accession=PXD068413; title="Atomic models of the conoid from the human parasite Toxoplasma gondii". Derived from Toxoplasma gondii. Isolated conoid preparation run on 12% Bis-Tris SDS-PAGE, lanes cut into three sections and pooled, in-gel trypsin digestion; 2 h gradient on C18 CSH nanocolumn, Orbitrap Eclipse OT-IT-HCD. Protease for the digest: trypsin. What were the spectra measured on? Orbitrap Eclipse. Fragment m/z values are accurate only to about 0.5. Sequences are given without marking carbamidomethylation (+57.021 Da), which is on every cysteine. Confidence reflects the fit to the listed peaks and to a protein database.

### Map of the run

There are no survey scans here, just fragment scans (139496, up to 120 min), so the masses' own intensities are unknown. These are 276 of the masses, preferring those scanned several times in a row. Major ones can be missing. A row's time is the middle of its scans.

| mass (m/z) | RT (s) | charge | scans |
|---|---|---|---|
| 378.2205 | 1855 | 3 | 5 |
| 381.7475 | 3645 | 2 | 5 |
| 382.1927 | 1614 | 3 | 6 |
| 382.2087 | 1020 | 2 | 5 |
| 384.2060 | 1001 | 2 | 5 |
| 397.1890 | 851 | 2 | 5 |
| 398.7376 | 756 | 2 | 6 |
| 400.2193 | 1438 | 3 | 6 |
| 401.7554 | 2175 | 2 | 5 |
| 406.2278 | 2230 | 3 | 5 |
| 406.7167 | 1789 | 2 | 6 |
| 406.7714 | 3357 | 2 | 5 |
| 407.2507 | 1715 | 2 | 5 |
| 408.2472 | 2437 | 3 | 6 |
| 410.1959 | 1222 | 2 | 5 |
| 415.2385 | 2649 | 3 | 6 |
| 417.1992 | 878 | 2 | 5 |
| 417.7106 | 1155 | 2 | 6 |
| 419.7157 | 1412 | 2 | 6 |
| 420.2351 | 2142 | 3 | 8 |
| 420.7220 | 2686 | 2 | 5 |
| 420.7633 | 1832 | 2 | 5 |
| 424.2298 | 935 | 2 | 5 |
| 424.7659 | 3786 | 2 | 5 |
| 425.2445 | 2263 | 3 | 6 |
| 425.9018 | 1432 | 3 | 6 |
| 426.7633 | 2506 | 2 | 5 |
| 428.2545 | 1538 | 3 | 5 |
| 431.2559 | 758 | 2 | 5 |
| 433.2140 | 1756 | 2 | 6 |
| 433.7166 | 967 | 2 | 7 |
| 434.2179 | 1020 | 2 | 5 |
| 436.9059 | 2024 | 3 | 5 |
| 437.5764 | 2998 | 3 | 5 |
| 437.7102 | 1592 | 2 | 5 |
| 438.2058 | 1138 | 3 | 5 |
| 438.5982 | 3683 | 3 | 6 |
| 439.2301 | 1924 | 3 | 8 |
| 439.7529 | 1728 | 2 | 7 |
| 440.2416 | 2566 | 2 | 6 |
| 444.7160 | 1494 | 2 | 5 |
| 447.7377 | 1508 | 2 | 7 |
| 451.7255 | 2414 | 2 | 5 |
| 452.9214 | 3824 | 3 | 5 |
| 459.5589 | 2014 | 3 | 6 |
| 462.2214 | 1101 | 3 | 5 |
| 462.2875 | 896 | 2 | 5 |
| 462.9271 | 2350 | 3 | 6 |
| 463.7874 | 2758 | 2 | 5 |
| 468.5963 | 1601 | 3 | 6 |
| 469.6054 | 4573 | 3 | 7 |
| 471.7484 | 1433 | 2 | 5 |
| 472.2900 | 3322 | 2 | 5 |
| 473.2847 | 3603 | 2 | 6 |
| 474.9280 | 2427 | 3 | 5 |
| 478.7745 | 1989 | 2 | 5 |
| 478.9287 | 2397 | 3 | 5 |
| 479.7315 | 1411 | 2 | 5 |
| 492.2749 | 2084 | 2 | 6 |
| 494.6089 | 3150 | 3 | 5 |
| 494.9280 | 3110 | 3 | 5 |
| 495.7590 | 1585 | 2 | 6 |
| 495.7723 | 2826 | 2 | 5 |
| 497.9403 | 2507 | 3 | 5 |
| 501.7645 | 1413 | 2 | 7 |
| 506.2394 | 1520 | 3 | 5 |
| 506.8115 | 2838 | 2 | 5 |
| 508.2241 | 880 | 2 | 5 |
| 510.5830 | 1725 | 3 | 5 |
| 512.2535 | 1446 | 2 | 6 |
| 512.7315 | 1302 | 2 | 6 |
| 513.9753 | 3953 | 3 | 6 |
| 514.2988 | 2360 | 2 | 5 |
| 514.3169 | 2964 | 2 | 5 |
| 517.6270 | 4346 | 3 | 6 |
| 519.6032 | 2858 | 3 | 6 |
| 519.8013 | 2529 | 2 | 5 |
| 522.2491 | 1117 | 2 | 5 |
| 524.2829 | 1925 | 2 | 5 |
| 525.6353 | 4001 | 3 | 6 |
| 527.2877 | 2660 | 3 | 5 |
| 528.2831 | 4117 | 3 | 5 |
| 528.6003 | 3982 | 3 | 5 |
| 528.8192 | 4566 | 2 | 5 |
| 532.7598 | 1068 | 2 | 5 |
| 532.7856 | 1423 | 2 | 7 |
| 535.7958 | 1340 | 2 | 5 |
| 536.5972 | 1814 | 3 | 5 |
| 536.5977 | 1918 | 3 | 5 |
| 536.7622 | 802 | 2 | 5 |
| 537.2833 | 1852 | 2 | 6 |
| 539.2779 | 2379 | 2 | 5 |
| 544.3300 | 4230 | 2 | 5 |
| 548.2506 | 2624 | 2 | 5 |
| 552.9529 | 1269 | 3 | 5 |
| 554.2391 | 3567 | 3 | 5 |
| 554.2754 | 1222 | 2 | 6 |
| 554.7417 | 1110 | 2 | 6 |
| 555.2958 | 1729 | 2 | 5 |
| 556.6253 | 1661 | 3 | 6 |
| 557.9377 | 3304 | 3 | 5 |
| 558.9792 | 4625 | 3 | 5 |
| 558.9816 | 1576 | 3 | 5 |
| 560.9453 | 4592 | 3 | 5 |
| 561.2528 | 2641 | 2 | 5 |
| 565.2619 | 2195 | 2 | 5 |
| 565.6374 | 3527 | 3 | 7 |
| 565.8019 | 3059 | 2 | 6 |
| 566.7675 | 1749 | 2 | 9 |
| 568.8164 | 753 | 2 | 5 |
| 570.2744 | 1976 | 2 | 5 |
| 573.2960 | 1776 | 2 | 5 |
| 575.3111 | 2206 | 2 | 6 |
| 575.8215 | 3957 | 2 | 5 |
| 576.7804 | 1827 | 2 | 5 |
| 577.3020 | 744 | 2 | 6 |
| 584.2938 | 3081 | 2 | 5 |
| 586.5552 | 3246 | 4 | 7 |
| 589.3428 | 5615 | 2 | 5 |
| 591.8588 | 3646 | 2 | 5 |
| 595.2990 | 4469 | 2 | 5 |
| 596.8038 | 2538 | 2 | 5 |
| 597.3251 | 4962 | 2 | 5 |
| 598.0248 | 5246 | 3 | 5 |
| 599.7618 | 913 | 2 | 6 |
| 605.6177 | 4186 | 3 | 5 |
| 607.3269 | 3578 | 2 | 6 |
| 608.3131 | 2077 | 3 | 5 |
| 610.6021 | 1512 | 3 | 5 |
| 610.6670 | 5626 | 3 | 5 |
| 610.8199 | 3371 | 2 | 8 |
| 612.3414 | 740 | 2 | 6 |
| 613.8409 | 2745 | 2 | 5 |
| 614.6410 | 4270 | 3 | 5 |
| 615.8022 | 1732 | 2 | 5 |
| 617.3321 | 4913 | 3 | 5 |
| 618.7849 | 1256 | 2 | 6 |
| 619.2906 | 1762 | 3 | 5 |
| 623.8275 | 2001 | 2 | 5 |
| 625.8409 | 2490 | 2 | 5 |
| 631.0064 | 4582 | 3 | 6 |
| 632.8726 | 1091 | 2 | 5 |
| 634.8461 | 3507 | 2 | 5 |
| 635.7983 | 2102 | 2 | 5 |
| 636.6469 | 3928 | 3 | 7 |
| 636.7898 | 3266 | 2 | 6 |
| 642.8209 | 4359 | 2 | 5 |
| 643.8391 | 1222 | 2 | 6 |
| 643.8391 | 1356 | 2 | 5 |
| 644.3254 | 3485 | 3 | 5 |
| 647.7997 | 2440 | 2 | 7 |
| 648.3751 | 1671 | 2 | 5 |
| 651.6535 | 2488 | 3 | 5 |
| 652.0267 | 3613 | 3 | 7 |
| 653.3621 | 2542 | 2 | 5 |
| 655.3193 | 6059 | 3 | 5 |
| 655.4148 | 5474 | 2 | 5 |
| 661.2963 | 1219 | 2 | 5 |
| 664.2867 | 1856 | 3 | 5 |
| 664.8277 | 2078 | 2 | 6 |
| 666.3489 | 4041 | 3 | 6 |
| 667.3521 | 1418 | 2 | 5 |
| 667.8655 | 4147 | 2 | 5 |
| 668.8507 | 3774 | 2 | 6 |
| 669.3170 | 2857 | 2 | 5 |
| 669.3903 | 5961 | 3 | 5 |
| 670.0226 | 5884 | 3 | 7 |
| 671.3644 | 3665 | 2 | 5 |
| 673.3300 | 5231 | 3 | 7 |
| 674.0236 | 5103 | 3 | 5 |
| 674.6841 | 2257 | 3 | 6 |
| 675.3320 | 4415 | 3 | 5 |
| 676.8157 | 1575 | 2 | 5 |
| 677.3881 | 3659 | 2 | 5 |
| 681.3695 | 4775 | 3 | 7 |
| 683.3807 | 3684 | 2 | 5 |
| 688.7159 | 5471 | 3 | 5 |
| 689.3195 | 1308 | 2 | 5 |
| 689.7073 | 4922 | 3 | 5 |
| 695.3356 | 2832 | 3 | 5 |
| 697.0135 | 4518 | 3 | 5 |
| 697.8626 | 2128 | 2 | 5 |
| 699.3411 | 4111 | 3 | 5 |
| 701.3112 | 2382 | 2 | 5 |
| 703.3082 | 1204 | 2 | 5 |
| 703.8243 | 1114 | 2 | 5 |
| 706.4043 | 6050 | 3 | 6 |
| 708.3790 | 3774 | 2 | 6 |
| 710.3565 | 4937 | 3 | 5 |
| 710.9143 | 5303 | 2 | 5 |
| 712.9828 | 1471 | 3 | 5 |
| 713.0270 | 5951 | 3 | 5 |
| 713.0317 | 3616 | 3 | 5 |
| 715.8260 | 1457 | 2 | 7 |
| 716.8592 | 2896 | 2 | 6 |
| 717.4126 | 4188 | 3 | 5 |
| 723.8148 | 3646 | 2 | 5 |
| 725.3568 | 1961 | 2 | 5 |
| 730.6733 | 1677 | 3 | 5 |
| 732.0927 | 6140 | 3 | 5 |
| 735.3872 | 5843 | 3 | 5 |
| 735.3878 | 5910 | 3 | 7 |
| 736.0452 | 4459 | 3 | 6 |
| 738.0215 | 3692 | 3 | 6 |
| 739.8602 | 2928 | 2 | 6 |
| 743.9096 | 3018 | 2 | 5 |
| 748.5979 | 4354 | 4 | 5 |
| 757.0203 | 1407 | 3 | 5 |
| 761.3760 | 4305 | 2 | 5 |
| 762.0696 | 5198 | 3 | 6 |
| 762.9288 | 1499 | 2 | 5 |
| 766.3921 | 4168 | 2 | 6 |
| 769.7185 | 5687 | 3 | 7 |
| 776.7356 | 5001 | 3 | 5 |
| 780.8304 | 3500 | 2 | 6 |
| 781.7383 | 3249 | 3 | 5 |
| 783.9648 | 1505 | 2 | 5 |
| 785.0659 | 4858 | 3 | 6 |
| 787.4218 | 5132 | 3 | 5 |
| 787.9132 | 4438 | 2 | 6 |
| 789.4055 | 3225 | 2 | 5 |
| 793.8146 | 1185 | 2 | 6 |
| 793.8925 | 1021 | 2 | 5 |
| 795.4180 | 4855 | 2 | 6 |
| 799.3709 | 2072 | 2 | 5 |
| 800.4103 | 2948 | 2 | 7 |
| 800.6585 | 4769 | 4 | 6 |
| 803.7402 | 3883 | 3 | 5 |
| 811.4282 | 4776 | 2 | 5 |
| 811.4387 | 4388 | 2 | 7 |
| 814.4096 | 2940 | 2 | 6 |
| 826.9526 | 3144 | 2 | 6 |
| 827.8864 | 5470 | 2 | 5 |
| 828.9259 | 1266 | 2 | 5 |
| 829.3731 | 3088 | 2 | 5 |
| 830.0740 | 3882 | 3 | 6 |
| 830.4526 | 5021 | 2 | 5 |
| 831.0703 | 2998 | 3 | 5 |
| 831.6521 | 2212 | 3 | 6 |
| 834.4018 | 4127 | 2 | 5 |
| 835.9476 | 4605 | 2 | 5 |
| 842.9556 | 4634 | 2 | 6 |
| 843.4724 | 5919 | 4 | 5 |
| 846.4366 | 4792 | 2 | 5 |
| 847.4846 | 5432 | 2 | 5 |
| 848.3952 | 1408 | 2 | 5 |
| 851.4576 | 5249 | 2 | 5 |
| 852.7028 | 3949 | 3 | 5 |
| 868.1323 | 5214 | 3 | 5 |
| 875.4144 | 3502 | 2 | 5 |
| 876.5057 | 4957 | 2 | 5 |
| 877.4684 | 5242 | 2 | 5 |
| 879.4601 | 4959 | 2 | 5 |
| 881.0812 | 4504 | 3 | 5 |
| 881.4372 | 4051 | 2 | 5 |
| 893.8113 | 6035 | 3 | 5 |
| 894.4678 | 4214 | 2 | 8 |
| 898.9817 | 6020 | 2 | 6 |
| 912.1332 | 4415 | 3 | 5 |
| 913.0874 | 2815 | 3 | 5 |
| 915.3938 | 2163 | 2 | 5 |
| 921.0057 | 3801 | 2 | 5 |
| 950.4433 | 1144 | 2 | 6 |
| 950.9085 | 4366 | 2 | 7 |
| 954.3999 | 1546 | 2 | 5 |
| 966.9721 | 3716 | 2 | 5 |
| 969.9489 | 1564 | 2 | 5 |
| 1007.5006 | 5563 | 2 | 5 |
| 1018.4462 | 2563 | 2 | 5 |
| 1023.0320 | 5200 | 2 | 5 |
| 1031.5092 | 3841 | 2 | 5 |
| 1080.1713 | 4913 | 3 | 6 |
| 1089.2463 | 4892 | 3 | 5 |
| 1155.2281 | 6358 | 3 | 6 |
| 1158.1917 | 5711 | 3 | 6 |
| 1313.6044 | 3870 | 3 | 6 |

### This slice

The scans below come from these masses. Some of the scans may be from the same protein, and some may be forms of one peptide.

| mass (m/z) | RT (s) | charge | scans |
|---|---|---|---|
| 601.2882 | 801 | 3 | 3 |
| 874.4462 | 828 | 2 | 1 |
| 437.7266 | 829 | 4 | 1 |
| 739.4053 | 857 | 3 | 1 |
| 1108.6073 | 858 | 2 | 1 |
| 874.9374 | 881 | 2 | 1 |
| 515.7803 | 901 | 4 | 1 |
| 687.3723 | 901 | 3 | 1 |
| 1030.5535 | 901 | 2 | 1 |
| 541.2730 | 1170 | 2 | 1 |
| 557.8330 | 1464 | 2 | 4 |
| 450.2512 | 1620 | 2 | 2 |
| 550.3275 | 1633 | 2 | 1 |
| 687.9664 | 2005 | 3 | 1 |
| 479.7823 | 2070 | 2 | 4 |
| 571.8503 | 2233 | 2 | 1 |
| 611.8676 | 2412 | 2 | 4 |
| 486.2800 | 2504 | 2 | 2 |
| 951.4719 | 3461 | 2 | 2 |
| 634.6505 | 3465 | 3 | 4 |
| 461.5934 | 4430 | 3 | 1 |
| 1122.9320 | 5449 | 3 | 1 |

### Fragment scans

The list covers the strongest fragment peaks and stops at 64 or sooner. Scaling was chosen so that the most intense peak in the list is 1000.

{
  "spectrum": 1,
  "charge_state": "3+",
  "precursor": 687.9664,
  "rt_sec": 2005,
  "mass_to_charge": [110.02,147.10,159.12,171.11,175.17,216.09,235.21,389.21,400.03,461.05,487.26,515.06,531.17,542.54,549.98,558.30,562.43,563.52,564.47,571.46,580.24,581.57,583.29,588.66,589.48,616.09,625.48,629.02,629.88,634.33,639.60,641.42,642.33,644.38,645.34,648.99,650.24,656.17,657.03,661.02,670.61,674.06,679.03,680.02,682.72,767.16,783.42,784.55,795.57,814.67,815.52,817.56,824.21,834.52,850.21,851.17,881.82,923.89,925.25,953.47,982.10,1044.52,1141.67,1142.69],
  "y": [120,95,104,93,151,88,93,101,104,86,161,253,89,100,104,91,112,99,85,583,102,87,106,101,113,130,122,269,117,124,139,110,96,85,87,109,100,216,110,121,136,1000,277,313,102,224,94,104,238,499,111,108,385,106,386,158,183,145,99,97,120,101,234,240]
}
Peptide call: TDM(+15.99)AGYEHPPLSADEGAER
P(correct): 99%
Other contenders: none
Fragment annotation: 110.02 is Imm-H, 175.17 is y1, 558.30 is b10²⁺, 571.46 is y11²⁺, 814.67 is y15²⁺, 834.52 is y8, 850.21 is y16²⁺, 923.89 is y17²⁺, 1044.52 is y10, 1141.67 is y11

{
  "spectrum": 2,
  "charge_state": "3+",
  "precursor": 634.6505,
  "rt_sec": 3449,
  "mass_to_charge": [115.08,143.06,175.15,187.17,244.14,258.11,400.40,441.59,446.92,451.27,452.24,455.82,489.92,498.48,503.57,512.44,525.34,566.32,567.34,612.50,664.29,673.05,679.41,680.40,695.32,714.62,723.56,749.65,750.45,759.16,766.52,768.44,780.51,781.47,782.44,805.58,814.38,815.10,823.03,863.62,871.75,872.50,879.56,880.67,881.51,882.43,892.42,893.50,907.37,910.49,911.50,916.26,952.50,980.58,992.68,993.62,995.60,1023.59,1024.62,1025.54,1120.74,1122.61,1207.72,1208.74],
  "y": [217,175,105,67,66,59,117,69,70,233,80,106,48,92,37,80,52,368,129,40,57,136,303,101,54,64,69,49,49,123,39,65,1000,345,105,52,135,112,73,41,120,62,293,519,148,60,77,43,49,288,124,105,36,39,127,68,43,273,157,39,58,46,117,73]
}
Peptide call: AADQATHSQLVTLDFER
P(correct): 99%
Other contenders: none
Fragment annotation: 115.08 is a2, 143.06 is b2, 175.15 is y1, 258.11 is b3, 446.92 is b9-H2O²⁺, 451.27 is y3, 452.24 is y3 13C, 455.82 is b9²⁺, 512.44 is b10²⁺, 566.32 is y4, 567.34 is y4 13C, 612.50 is b12²⁺, 673.05 is y11²⁺, 679.41 is y5, 680.40 is y5 13C, 695.32 is b7, 714.62 is y12-H2O²⁺, 723.56 is y12²⁺, 759.16 is y13²⁺, 780.51 is y6, 781.47 is y6 13C, 823.03 is y14²⁺, 871.75 is y15-H2O²⁺, 879.56 is y7, 880.67 is y15²⁺, 910.49 is b9, 911.50 is b9 13C, 916.26 is y16²⁺, 992.68 is y8, 993.62 is y8 13C, 1023.59 is b10, 1024.62 is b10 13C, 1120.74 is y9, 1122.61 is b11, 1207.72 is y10, 1208.74 is y10 13C

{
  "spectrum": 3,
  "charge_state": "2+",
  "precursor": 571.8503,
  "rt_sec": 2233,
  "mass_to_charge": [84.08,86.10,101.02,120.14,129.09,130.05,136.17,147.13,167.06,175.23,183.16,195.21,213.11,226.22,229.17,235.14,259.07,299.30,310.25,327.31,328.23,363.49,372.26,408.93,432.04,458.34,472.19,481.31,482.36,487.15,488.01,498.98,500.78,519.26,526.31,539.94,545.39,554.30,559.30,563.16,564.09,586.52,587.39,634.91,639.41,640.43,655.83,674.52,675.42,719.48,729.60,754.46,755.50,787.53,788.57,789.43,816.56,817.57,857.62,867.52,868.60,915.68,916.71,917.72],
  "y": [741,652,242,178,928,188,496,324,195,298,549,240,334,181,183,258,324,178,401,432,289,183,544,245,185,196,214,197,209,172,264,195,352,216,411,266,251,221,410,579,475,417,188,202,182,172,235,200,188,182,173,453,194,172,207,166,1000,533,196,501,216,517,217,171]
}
Peptide call: KVVPLSFPQK
P(correct): 99%
Other contenders: none
Fragment annotation: 86.10 is Imm-L/I, 120.14 is Imm-F, 129.09 is y1-H2O, 147.13 is y1, 299.30 is a3, 310.25 is b3-NH3, 327.31 is b3, 372.26 is y3, 408.93 is y7²⁺, 458.34 is y8²⁺, 498.98 is b9²⁺ or y9-H2O²⁺, 519.26 is y4, 563.16 is parent-H2O²⁺, 719.48 is y6, 816.56 is y7, 817.57 is y7 13C, 915.68 is y8, 916.71 is y8 13C

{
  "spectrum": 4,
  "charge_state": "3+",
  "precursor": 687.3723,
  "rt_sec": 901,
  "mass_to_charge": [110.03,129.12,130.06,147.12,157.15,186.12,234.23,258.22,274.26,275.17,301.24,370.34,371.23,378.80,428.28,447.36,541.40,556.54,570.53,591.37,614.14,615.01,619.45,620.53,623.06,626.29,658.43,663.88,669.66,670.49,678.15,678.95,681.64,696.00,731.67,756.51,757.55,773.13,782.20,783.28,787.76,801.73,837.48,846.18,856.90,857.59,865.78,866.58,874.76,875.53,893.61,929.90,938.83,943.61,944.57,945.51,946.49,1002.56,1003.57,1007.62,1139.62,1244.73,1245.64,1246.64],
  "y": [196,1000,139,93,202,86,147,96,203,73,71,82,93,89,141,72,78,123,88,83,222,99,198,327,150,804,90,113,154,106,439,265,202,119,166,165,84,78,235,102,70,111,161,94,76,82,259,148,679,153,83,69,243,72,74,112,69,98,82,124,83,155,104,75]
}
Peptide call: ALKGQTAGVQVNHHGSSLQK
P(correct): 99%
Other contenders: none
Fragment annotation: 110.03 is Imm-H, 129.12 is y1-H2O, 147.12 is y1, 157.15 is a2 or b3²⁺, 258.22 is y2-NH3, 370.34 is b4 or y3-H2O, 371.23 is y3-NH3, 378.80 is y7²⁺, 447.36 is y8²⁺, 619.45 is y6, 626.29 is y18³⁺, 663.88 is y19³⁺, 681.64 is parent-H2O³⁺, 696.00 is y13²⁺, 731.67 is y14²⁺, 756.51 is y7, 757.55 is y7 13C, 773.13 is y15-H2O²⁺, 782.20 is y15²⁺, 846.18 is y16²⁺, 874.76 is y17²⁺, 893.61 is b18²⁺ or y8, 938.83 is y18²⁺, 1007.62 is y9

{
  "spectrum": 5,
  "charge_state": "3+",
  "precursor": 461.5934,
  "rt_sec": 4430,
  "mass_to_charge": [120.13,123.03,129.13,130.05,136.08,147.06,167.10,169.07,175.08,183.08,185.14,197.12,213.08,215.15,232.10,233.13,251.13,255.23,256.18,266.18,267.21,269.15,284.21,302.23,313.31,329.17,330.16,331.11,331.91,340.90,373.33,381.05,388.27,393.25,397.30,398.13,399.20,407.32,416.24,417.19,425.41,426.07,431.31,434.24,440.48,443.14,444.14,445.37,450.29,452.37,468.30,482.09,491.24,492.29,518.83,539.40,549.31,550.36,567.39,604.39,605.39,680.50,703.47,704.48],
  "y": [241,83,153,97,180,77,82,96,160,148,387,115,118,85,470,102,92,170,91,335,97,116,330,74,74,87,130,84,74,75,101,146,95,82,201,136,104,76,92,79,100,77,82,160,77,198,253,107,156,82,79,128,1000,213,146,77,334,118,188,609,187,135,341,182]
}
Peptide call: no reliable match

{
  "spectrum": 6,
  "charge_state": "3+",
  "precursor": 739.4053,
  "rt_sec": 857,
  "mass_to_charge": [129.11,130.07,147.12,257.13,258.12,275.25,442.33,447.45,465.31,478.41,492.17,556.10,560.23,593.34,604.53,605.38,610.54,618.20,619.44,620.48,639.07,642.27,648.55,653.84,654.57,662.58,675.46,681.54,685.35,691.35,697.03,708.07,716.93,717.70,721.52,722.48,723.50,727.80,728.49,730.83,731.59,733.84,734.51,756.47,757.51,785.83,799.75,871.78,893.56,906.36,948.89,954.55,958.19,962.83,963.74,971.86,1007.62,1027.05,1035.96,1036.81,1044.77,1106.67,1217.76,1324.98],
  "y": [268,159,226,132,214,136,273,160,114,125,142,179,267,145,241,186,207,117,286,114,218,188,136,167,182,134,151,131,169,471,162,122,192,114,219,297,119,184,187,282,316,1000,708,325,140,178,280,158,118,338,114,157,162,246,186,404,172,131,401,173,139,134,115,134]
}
Compared with scan 4, the neutral mass is about 156.10 Da heavier. Shared peaks include that scan's y1, y6, y7, y8²⁺, y9 and y14²⁺.
Peptide call: RALKGQTAGVQVNHHGSSLQK
P(correct): 99%
Other contenders: none
Fragment annotation: 129.11 is a1 or y1-H2O, 147.12 is y1, 257.13 is y2-H2O, 258.12 is y2-NH3, 275.25 is y2, 442.33 is b9²⁺ or b13³⁺, 447.45 is y8²⁺, 492.17 is b10²⁺, 556.10 is b11²⁺, 610.54 is b18³⁺, 618.20 is y11²⁺, 619.44 is y6, 620.48 is y6 13C, 654.57 is b6, 662.58 is b13²⁺, 731.59 is y14²⁺, 733.84 is parent-H2O³⁺, 756.47 is y7, 757.51 is y7 13C, 799.75 is b15²⁺, 871.78 is b17²⁺, 893.56 is y8, 906.36 is b18-H2O²⁺, 971.86 is b19²⁺, 1007.62 is y9, 1035.96 is b20²⁺, 1106.67 is y10

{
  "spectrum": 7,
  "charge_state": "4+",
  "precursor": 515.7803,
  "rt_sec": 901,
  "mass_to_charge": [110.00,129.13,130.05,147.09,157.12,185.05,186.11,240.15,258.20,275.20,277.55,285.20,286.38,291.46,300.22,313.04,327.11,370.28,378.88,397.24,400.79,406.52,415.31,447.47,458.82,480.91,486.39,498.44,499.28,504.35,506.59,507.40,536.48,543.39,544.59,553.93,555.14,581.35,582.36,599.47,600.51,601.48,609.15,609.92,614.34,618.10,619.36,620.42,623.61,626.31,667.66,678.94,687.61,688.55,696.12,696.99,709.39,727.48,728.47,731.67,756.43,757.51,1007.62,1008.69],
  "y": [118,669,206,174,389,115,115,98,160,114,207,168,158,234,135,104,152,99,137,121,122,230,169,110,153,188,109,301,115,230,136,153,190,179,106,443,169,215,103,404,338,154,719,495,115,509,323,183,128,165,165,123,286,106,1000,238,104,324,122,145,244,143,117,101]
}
Same neutral mass as scan 4, in a different charge state and at about the same time. Recurring here: scan 4's y1, y6, y7, y7²⁺, y8²⁺, y9, y13²⁺ and y14²⁺.
Peptide call: ALKGQTAGVQVNHHGSSLQK
P(correct): 99%
Other contenders: none
Fragment annotation: 110.00 is Imm-H, 129.13 is y1-H2O, 147.09 is y1, 157.12 is a2 or b3²⁺, 258.20 is y2-NH3, 275.20 is y2, 285.20 is a3, 300.22 is b6²⁺, 370.28 is b4 or y3-H2O, 378.88 is y7²⁺, 447.47 is y8²⁺, 498.44 is b5, 499.28 is b5 13C, 504.35 is y9²⁺, 553.93 is y10²⁺, 581.35 is b6-H2O, 599.47 is b6, 618.10 is y11²⁺, 619.36 is y6, 667.66 is y12²⁺, 696.12 is y13²⁺, 727.48 is b8, 728.47 is b8 13C, 731.67 is y14²⁺, 756.43 is y7, 757.51 is y7 13C, 1007.62 is y9

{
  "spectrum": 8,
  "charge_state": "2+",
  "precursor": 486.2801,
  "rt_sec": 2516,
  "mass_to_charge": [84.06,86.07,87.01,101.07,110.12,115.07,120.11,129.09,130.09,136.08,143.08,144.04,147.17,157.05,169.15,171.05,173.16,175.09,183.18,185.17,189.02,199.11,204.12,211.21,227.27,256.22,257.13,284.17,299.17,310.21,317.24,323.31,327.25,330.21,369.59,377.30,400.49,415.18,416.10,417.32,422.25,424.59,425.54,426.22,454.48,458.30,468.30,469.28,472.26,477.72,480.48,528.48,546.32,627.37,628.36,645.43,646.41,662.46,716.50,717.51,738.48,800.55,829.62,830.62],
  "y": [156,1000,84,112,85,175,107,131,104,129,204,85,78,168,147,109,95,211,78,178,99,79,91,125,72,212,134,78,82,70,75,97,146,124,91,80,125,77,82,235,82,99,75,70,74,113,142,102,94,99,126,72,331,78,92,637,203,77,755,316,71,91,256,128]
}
Peptide call: AALAVELER
P(correct): 99%
Other contenders: none
Fragment annotation: 86.07 is Imm-L/I, 115.07 is a2, 143.08 is b2, 175.09 is y1, 256.22 is b3, 310.21 is b4-NH3, 323.31 is y5²⁺, 327.25 is b4, 417.32 is y3, 426.22 is b5, 546.32 is y4, 627.37 is y5-H2O, 628.36 is y5-NH3, 645.43 is y5, 646.41 is y5 13C, 716.50 is y6, 717.51 is y6 13C, 829.62 is y7, 830.62 is y7 13C

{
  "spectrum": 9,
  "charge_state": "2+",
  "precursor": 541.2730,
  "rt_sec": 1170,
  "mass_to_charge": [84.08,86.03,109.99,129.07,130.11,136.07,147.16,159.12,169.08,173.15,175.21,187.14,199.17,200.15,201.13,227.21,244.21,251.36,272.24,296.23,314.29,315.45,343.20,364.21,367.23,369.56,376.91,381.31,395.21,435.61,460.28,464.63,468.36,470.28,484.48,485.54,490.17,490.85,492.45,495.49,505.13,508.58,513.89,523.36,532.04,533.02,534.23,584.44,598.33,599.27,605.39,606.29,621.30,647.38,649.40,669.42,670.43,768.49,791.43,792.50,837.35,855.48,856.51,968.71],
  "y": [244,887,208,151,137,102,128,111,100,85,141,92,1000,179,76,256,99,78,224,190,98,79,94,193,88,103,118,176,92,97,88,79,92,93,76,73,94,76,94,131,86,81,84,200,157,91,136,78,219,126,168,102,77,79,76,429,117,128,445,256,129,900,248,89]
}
Peptide call: IISVASM(+15.99)CGK
P(correct): 99%
Other contenders: none
Fragment annotation: 147.16 is y1, 187.14 is y2-NH3, 199.17 is a2, 227.21 is b2, 296.23 is b3-H2O, 314.29 is b3, 364.21 is y3, 484.48 is b5, 598.33 is y5, 669.42 is y6, 670.43 is y6 13C, 768.49 is y7, 855.48 is y8, 856.51 is y8 13C

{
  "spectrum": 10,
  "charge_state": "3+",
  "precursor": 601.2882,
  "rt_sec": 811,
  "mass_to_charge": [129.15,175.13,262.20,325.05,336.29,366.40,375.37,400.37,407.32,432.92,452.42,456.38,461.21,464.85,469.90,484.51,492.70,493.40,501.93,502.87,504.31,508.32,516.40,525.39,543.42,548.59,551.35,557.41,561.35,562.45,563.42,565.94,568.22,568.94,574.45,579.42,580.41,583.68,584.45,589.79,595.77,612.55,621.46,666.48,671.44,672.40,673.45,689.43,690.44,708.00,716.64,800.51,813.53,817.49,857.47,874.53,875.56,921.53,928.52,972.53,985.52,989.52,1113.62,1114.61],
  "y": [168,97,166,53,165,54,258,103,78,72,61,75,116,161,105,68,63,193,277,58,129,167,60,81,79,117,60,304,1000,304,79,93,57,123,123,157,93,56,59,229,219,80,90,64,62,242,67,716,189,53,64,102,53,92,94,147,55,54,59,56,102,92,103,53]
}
Peptide call: KLEHASM(+15.99)DGQQGELSR
P(correct): 99%
Other contenders: none
Fragment annotation: 175.13 is y1, 262.20 is y2, 375.37 is y3, 407.32 is b7²⁺, 464.85 is b8²⁺, 493.40 is b9²⁺, 504.31 is y4, 508.32 is b4, 551.35 is a5, 557.41 is b10²⁺, 561.35 is y5, 562.45 is y5 13C, 568.94 is y10²⁺, 579.42 is b5, 612.55 is y11²⁺ or b11-H2O²⁺, 621.46 is b11²⁺, 666.48 is b6, 671.44 is y6-H2O, 672.40 is y6-NH3, 673.45 is y6-NH3 13C, 689.43 is y6, 690.44 is y6 13C, 716.64 is y13²⁺, 800.51 is y7-NH3, 813.53 is b7, 817.49 is y7, 857.47 is y8-NH3, 874.53 is y8, 875.56 is y8 13C, 928.52 is b8, 972.53 is y9-NH3, 985.52 is b9, 989.52 is y9, 1113.62 is b10, 1114.61 is b10 13C

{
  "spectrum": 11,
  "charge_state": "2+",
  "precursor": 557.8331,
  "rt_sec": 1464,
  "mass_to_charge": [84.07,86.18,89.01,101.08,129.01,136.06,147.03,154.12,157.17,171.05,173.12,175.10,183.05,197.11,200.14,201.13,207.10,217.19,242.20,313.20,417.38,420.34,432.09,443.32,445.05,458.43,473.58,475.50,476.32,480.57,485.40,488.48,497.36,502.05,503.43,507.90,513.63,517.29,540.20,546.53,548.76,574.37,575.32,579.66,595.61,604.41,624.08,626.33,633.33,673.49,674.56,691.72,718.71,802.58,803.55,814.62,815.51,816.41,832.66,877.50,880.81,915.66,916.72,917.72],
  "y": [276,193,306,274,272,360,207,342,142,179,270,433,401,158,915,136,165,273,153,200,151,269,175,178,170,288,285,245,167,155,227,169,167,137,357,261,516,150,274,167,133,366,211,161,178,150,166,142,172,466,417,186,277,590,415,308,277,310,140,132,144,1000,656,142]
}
Peptide call: AQLEVASLKR
P(correct): 99%
Other contenders: none
Fragment annotation: 86.18 is Imm-L/I, 157.17 is y1-H2O, 175.10 is y1, 183.05 is b2-NH3, 200.14 is b2, 313.20 is b3, 458.43 is y8²⁺, 485.40 is y4-H2O, 503.43 is y4, 548.76 is parent-H2O²⁺, 574.37 is y5, 673.49 is y6, 802.58 is y7, 915.66 is y8, 916.72 is y8 13C

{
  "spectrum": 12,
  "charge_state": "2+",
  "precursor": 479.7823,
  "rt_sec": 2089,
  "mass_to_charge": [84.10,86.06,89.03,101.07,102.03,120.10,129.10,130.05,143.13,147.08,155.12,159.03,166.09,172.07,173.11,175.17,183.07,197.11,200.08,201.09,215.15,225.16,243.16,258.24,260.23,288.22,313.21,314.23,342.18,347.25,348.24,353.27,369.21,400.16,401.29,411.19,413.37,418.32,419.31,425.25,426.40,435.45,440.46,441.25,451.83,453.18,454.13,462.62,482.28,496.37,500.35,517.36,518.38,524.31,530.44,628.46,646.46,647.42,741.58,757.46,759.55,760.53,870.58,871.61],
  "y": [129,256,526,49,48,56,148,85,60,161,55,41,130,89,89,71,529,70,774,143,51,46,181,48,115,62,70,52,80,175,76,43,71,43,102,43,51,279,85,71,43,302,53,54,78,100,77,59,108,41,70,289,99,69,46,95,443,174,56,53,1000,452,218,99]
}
Relative to scan 11, the neutral mass is about 156.10 Da lighter. Recurring here: scan 11's b2 and b3. Moved by the same mass: that scan's y4 to 347.25 (y3 here), y5 to 418.32 (y4 here), y6 to 517.36 (y5 here), y7 to 646.46 (y6 here), y8 to 759.55 (y7 here).
Peptide call: AQLEVASLK
P(correct): 99%
Other contenders: none
Fragment annotation: 86.06 is Imm-L/I, 129.10 is y1-H2O, 147.08 is y1, 172.07 is a2, 183.07 is b2-NH3, 200.08 is b2, 243.16 is y2-NH3, 260.23 is y2, 313.21 is b3, 347.25 is y3, 401.29 is y4-NH3, 418.32 is y4, 419.31 is y4 13C, 425.25 is b4-NH3, 435.45 is y8-H2O²⁺, 500.35 is y5-NH3, 517.36 is y5, 518.38 is y5 13C, 524.31 is b5-NH3, 628.46 is y6-H2O, 646.46 is y6, 647.42 is y6 13C, 759.55 is y7, 760.53 is y7 13C, 870.58 is y8-NH3, 871.61 is y8-NH3 13C

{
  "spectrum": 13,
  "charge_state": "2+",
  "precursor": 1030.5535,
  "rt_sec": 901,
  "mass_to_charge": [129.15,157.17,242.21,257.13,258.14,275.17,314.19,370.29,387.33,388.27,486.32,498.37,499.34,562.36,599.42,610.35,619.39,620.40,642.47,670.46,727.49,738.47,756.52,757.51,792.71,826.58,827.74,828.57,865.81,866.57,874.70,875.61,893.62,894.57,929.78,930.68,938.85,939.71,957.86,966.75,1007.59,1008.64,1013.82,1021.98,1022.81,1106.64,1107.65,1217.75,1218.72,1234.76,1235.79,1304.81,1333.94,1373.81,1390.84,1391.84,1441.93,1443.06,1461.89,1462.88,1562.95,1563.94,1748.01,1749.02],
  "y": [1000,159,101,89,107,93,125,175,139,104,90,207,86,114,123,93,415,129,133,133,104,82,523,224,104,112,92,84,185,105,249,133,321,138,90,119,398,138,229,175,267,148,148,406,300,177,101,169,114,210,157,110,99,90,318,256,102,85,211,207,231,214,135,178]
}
The same neutral mass as scan 7, at another charge and at about the same time. Shared peaks include that scan's b5, b6, b8, y2, y6, y7 and y9.
Peptide call: ALKGQTAGVQVNHHGSSLQK
P(correct): 99%
Other contenders: none
Fragment annotation: 129.15 is y1-H2O, 157.17 is a2, 275.17 is y2, 370.29 is b4, 498.37 is b5, 499.34 is b5 13C, 562.36 is y5, 599.42 is b6, 619.39 is y6, 620.40 is y6 13C, 642.47 is a7, 670.46 is b7, 727.49 is b8, 738.47 is y7-H2O, 756.52 is y7, 757.51 is y7 13C, 826.58 is b9, 874.70 is y17²⁺, 893.62 is y8, 894.57 is y8 13C, 929.78 is y18-H2O²⁺, 938.85 is y18²⁺, 1007.59 is y9, 1008.64 is y9 13C, 1021.98 is parent-H2O²⁺, 1106.64 is y10, 1107.65 is y10 13C, 1217.75 is y11-NH3, 1218.72 is y11-NH3 13C, 1234.76 is y11, 1235.79 is y11 13C, 1304.81 is b13, 1333.94 is y12, 1373.81 is y13-NH3, 1390.84 is y13, 1391.84 is y13 13C, 1441.93 is b14, 1443.06 is b14 13C, 1461.89 is y14, 1462.88 is y14 13C, 1562.95 is y15, 1563.94 is y15 13C, 1748.01 is y17, 1749.02 is y17 13C

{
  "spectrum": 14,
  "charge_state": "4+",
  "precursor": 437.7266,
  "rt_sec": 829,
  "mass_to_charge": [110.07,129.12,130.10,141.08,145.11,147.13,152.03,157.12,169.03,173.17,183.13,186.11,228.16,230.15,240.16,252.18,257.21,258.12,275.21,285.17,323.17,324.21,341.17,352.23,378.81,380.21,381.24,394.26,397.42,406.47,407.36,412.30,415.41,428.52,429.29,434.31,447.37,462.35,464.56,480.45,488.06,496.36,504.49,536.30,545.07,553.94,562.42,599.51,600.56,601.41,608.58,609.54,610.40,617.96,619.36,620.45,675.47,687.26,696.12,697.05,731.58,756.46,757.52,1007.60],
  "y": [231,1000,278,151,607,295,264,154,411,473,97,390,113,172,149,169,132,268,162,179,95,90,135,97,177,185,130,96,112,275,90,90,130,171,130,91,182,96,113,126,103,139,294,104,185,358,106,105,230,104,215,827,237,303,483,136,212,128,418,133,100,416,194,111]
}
Compared with scan 7, this peptide measures about 312.21 Da lighter. Shared peaks include that scan's y7²⁺, y8²⁺, y9, y9²⁺, y10²⁺, y11²⁺, y13²⁺ and y14²⁺. Shifted by that mass: that scan's b5 to 186.11 (b2 here), b8 to 415.41 (b5 here).
Peptide call: GQTAGVQVNHHGSSLQK
P(correct): 99%
Other contenders: none
Fragment annotation: 110.07 is Imm-H, 129.12 is y1-H2O, 147.13 is y1, 169.03 is b2-NH3, 186.11 is b2, 257.21 is y2-H2O, 275.21 is y2, 341.17 is b4-NH3, 378.81 is y7²⁺, 415.41 is b5, 428.52 is b9²⁺, 447.37 is y8²⁺, 464.56 is y13³⁺, 504.49 is y9²⁺, 553.94 is y10²⁺, 562.42 is y5, 617.96 is y11²⁺, 619.36 is y6, 620.45 is y6 13C, 696.12 is y13²⁺, 731.58 is y14²⁺, 756.46 is y7, 757.52 is y7 13C, 1007.60 is y9

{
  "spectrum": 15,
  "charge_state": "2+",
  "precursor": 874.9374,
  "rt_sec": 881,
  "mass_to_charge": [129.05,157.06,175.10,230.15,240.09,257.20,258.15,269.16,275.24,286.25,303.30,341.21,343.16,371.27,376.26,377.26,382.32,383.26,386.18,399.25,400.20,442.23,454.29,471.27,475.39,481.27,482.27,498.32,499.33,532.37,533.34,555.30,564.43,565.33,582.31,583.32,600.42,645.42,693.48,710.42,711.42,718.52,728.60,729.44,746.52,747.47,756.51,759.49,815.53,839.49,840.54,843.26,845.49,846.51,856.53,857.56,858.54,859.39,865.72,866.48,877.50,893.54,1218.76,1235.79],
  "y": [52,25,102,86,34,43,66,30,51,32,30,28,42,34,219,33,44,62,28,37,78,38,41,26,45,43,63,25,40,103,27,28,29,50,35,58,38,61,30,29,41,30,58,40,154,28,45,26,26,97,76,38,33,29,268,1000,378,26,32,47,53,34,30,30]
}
Peptide call: GQTAGVQVN(+0.98)HHGSSLQK
P(correct): 35%
Other contenders: none
Fragment annotation: 257.20 is y2-H2O, 258.15 is y2-NH3, 269.16 is b3-H2O, 275.24 is y2, 341.21 is b4-NH3, 371.27 is y3-NH3, 475.39 is y4, 756.51 is y7, 839.49 is b9-NH3, 856.53 is b9, 893.54 is y8, 1218.76 is y11-NH3, 1235.79 is y11

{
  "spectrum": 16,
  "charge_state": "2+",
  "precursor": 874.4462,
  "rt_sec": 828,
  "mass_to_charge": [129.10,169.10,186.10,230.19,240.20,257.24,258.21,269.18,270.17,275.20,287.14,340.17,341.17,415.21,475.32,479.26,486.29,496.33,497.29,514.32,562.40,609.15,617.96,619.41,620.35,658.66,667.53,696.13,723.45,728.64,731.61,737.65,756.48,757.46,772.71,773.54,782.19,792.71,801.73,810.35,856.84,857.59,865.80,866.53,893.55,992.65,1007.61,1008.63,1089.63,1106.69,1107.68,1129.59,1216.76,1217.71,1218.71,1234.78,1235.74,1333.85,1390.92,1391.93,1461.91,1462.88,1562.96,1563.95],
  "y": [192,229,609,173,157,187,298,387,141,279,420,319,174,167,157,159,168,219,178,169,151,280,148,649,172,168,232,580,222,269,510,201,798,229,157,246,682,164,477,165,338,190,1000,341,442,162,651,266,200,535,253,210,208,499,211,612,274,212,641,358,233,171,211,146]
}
The same neutral mass as scan 14, at another charge and at about the same time. The peaks in common include scan 14's y2, y5, y6, y7, y9, y11²⁺, y13²⁺ and y14²⁺.
Peptide call: GQTAGVQVNHHGSSLQK
P(correct): 99%
Other contenders: none
Fragment annotation: 129.10 is y1-H2O, 169.10 is b2-NH3, 186.10 is b2, 257.24 is y2-H2O, 258.21 is y2-NH3, 269.18 is b3-H2O, 275.20 is y2, 287.14 is b3, 340.17 is b4-H2O, 415.21 is b5, 475.32 is y4, 486.29 is a6, 496.33 is b6-H2O, 514.32 is b6, 562.40 is y5, 617.96 is y11²⁺, 619.41 is y6, 620.35 is y6 13C, 667.53 is y12²⁺, 696.13 is y13²⁺, 723.45 is b8-H2O, 731.61 is y14²⁺, 737.65 is b15²⁺, 756.48 is y7, 757.46 is y7 13C, 782.19 is y15²⁺, 801.73 is b16²⁺, 865.80 is parent-H2O²⁺, 893.55 is y8, 992.65 is b10, 1007.61 is y9, 1008.63 is y9 13C, 1089.63 is y10-NH3, 1106.69 is y10, 1107.68 is y10 13C, 1129.59 is b11, 1216.76 is y11-H2O, 1217.71 is y11-NH3, 1218.71 is y11-NH3 13C, 1234.78 is y11, 1235.74 is y11 13C, 1333.85 is y12, 1390.92 is y13, 1391.93 is y13 13C, 1461.91 is y14, 1462.88 is y14 13C, 1562.96 is y15, 1563.95 is y15 13C

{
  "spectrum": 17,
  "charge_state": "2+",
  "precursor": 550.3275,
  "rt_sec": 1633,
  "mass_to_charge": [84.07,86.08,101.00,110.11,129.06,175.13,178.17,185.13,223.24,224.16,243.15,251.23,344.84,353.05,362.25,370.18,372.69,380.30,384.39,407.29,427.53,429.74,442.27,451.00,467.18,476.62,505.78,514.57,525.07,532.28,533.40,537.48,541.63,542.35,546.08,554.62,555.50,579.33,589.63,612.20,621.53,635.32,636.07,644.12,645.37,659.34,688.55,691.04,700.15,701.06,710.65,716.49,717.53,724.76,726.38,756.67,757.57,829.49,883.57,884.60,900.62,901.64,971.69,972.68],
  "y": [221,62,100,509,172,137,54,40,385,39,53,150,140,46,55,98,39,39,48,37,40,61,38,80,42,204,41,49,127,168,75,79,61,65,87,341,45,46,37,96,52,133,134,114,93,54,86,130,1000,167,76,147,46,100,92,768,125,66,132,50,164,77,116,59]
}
Relative to scan 8, the neutral mass is about 128.09 Da heavier. Shared peaks include scan 8's y1, y5, y6 and y7. Shifted by that mass: that scan's b3 to 384.39 (b4 here), b5 to 554.62 (b6 here).
Peptide call: KAALAVELER
P(correct): 99%
Other contenders: none
Fragment annotation: 86.08 is Imm-L/I, 101.00 is a1, 175.13 is y1, 243.15 is a3, 384.39 is b4, 451.00 is y8²⁺, 537.48 is b6-NH3, 554.62 is b6, 555.50 is b6 13C, 645.37 is y5, 716.49 is y6, 717.53 is y6 13C, 829.49 is y7, 883.57 is y8-NH3, 884.60 is y8-NH3 13C, 900.62 is y8, 901.64 is y8 13C, 971.69 is y9, 972.68 is y9 13C

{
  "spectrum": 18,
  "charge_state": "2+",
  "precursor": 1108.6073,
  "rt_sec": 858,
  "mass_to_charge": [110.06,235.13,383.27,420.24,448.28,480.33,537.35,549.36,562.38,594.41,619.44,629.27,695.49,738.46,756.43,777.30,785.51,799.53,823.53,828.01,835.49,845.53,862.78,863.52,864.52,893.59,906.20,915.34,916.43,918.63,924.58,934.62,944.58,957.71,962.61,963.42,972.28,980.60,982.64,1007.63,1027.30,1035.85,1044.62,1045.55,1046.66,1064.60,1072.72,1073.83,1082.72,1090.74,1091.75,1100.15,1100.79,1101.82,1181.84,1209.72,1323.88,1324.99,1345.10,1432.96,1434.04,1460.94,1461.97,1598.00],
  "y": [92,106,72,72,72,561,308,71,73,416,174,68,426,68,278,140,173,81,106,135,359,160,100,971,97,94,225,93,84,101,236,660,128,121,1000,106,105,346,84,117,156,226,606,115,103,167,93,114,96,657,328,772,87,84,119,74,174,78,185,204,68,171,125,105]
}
Same neutral mass as scan 6, at another charge and at about the same time. Recurring here: scan 6's b15²⁺, b20²⁺, y6, y7, y8 and y9.
Peptide call: RALKGQTAGVQVNHHGSSLQK
P(correct): 99%
Other contenders: none
Fragment annotation: 110.06 is Imm-H, 562.38 is y5, 619.44 is y6, 756.43 is y7, 799.53 is b15²⁺, 828.01 is b16²⁺, 893.59 is y8, 915.34 is b18²⁺, 982.64 is b10, 1007.63 is y9, 1035.85 is b20²⁺, 1082.72 is a11, 1181.84 is a12, 1209.72 is b12, 1323.88 is b13, 1324.99 is b13 13C, 1460.94 is b14, 1598.00 is b15

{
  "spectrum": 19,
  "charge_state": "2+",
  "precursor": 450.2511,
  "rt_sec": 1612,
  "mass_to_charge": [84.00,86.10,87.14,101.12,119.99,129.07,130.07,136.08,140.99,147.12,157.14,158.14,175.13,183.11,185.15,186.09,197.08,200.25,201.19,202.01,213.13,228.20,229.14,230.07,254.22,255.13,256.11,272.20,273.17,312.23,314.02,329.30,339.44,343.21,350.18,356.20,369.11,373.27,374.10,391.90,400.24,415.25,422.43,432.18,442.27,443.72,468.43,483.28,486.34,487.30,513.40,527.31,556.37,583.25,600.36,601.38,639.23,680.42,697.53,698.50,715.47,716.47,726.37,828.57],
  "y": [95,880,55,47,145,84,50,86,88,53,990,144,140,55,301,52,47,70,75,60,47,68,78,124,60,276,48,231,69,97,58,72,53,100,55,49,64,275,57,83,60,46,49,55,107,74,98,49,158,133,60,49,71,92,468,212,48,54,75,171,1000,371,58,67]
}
Peptide call: ALDNLTPR
P(correct): 99%
Other contenders: none
Fragment annotation: 86.10 is Imm-L/I, 157.14 is a2 or y1-H2O, 175.13 is y1, 185.15 is b2, 254.22 is y2-H2O, 255.13 is y2-NH3, 272.20 is y2 or a3, 356.20 is y3-NH3, 373.27 is y3, 374.10 is y3 13C, 486.34 is y4, 527.31 is b5, 583.25 is y5-NH3, 600.36 is y5, 601.38 is y5 13C, 715.47 is y6, 716.47 is y6 13C, 828.57 is y7

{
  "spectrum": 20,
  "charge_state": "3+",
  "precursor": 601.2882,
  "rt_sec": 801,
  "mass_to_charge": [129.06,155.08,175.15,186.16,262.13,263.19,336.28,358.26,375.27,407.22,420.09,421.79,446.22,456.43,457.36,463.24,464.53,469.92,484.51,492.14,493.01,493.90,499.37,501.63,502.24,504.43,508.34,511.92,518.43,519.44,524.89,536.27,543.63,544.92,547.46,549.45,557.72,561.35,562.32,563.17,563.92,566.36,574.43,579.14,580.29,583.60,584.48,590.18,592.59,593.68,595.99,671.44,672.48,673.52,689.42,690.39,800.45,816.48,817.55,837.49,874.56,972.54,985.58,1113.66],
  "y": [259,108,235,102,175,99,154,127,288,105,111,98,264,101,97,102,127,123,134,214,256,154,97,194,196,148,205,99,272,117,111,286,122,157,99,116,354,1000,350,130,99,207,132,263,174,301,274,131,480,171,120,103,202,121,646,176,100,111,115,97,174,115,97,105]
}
Same precursor as scan 10 and at about the same time. Recurring here: that scan's y1, y2, y3, y4, y5, y6, y7 and y8.
Peptide call: KLEHASM(+15.99)DGQQGELSR
P(correct): 99%
Other contenders: none
Fragment annotation: 175.15 is y1, 186.16 is b3²⁺, 262.13 is y2, 358.26 is y3-NH3, 375.27 is y3, 407.22 is b7²⁺, 504.43 is y4, 508.34 is b4, 557.72 is b10²⁺, 561.35 is y5, 562.32 is y5 13C, 689.42 is y6, 690.39 is y6 13C, 800.45 is y7-NH3, 817.55 is y7, 837.49 is y15²⁺, 874.56 is y8, 985.58 is b9, 1113.66 is b10

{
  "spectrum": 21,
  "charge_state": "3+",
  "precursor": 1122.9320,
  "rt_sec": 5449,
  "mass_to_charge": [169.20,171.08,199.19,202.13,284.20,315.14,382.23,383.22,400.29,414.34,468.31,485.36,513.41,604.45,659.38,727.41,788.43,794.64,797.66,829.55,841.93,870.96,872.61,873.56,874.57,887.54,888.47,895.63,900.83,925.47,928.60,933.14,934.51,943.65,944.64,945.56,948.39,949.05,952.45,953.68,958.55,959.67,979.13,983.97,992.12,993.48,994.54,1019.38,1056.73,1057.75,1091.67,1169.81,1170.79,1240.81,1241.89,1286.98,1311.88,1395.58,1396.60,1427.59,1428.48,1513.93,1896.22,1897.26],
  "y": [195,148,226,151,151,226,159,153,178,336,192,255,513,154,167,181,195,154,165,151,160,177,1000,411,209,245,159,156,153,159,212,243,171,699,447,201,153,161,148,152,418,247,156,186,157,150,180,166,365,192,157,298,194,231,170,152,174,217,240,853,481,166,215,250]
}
Peptide call: none found

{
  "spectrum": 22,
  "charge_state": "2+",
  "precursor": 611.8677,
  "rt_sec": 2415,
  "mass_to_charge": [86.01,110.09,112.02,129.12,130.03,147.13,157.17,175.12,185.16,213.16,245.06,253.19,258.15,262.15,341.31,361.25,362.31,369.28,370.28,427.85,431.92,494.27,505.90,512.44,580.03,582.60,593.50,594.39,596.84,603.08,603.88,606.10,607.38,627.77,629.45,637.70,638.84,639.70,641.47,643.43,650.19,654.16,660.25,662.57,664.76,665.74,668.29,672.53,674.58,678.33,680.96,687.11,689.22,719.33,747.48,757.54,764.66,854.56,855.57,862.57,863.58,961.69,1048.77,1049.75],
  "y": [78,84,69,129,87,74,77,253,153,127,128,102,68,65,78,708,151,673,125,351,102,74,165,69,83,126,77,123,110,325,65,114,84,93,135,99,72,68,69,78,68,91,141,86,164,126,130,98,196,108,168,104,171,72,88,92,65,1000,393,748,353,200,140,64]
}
Peptide call: VLRPPALDVSR
P(correct): 99%
Other contenders: none
Fragment annotation: 86.01 is Imm-L/I, 157.17 is y1-H2O, 175.12 is y1, 185.16 is a2, 213.16 is b2, 245.06 is y2-NH3, 262.15 is y2, 341.31 is a3, 361.25 is y3, 362.31 is y3 13C, 369.28 is b3, 370.28 is b3 13C, 427.85 is y8²⁺, 431.92 is b8²⁺, 505.90 is y9²⁺, 603.08 is parent-H2O²⁺, 643.43 is y6-NH3, 660.25 is y6, 747.48 is b7, 757.54 is y7, 854.56 is y8, 855.57 is y8 13C, 862.57 is b8, 863.58 is b8 13C, 961.69 is b9, 1048.77 is b10, 1049.75 is b10 13C

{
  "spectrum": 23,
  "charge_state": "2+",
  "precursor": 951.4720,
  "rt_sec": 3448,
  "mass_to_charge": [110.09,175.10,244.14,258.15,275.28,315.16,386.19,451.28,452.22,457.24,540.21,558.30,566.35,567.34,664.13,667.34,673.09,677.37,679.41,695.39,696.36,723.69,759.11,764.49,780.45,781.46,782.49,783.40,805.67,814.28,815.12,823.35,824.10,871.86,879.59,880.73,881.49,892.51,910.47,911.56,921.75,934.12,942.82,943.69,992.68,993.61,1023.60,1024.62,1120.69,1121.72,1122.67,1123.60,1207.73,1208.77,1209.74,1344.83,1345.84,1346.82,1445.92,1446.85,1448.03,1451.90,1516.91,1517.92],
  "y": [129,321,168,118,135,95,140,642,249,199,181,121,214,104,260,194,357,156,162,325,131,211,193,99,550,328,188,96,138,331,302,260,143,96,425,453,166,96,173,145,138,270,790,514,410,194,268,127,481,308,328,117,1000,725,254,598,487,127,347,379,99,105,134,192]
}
Same neutral mass as scan 2, in a different charge state and at about the same time. Recurring here: that scan's y8, y9, y10, y11²⁺, y12²⁺, y13²⁺, y14²⁺ and y15²⁺.
Peptide call: AADQATHSQLVTLDFER
P(correct): 99%
Other contenders: none
Fragment annotation: 110.09 is Imm-H, 175.10 is y1, 258.15 is b3, 386.19 is b4, 451.28 is y3, 452.22 is y3 13C, 457.24 is b5, 540.21 is b6-H2O, 558.30 is b6, 566.35 is y4, 567.34 is y4 13C, 664.13 is y11-H2O²⁺, 667.34 is a7, 673.09 is y11²⁺, 677.37 is b7-H2O, 679.41 is y5, 695.39 is b7, 696.36 is b7 13C, 723.69 is y12²⁺, 759.11 is y13²⁺, 764.49 is b8-H2O, 780.45 is y6, 781.46 is y6 13C, 782.49 is b8, 783.40 is b8 13C, 823.35 is y14²⁺, 879.59 is y7, 880.73 is y15²⁺, 892.51 is b9-H2O, 910.47 is b9, 942.82 is parent-H2O²⁺, 992.68 is y8, 993.61 is y8 13C, 1023.60 is b10, 1024.62 is b10 13C, 1120.69 is y9, 1121.72 is y9 13C, 1122.67 is b11, 1123.60 is b11 13C, 1207.73 is y10, 1208.77 is y10 13C, 1344.83 is y11, 1345.84 is y11 13C, 1445.92 is y12, 1446.85 is y12 13C, 1451.90 is b14, 1516.91 is y13

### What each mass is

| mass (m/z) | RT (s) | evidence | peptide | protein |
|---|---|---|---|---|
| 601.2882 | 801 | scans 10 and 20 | KLEHASM(+15.99)DGQQGELSR | Uncharacterized protein (A0A7J6JWB3) |
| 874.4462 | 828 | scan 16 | GQTAGVQVNHHGSSLQK | Uncharacterized protein (A0A7J6JWB3) |
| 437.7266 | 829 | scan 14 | GQTAGVQVNHHGSSLQK | Uncharacterized protein (A0A7J6JWB3) |
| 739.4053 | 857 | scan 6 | RALKGQTAGVQVNHHGSSLQK | Uncharacterized protein (A0A7J6JWB3) |
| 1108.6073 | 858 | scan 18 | RALKGQTAGVQVNHHGSSLQK | Uncharacterized protein (A0A7J6JWB3) |
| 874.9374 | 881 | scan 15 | GQTAGVQVN(+0.98)HHGSSLQK (only a guess) | Uncharacterized protein (A0A7J6JWB3), if the peptide is right |
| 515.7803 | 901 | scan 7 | ALKGQTAGVQVNHHGSSLQK | Uncharacterized protein (A0A7J6JWB3) |
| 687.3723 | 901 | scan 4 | ALKGQTAGVQVNHHGSSLQK | Uncharacterized protein (A0A7J6JWB3) |
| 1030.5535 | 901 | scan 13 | ALKGQTAGVQVNHHGSSLQK | Uncharacterized protein (A0A7J6JWB3) |
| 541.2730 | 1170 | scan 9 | IISVASM(+15.99)CGK | Putative carbonyl reductase 1 (A0A7J6KD19) |
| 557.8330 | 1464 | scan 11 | AQLEVASLKR | Uncharacterized protein (A0A7J6JWB3) |
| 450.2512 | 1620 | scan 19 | ALDNLTPR | Uncharacterized protein (A0A7J6JWB3) |
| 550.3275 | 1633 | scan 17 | KAALAVELER | Uncharacterized protein (A0A7J6JWB3) |
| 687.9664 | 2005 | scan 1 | TDM(+15.99)AGYEHPPLSADEGAER | Putative carbonyl reductase 1 (A0A7J6KD19) |
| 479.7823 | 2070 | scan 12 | AQLEVASLK | Uncharacterized protein (A0A7J6JWB3) |
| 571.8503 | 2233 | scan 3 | KVVPLSFPQK | Putative carbonyl reductase 1 (A0A7J6KD19) |
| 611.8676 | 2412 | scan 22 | VLRPPALDVSR | Uncharacterized protein (A0A7J6JWB3) |
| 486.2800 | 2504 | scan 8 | AALAVELER | Uncharacterized protein (A0A7J6JWB3) |
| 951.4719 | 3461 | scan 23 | AADQATHSQLVTLDFER | Uncharacterized protein (A0A7J6JWB3) |
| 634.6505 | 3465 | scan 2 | AADQATHSQLVTLDFER | Uncharacterized protein (A0A7J6JWB3) |
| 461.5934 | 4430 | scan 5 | unlabelled | - |
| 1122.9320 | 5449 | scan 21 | unlabelled | - |

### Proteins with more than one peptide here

- Scans 1, 3 and 9: 3 peptides of Putative carbonyl reductase 1 (TGRH88_015230, A0A7J6KD19). These scans cover residues 138-147, 240-258 and 279-288 of its 305 residues.
- Scans 2, 4, 6, 7, 8, 10, 11, 12, 13, 14, 16, 17, 18, 19, 20, 22 and 23: 11 peptides of Uncharacterized protein (TGRH88_064090, A0A7J6JWB3). These scans cover residues 59-69, 139-171 and 179-227 of its 1193 residues. Scan 15 may belong here too.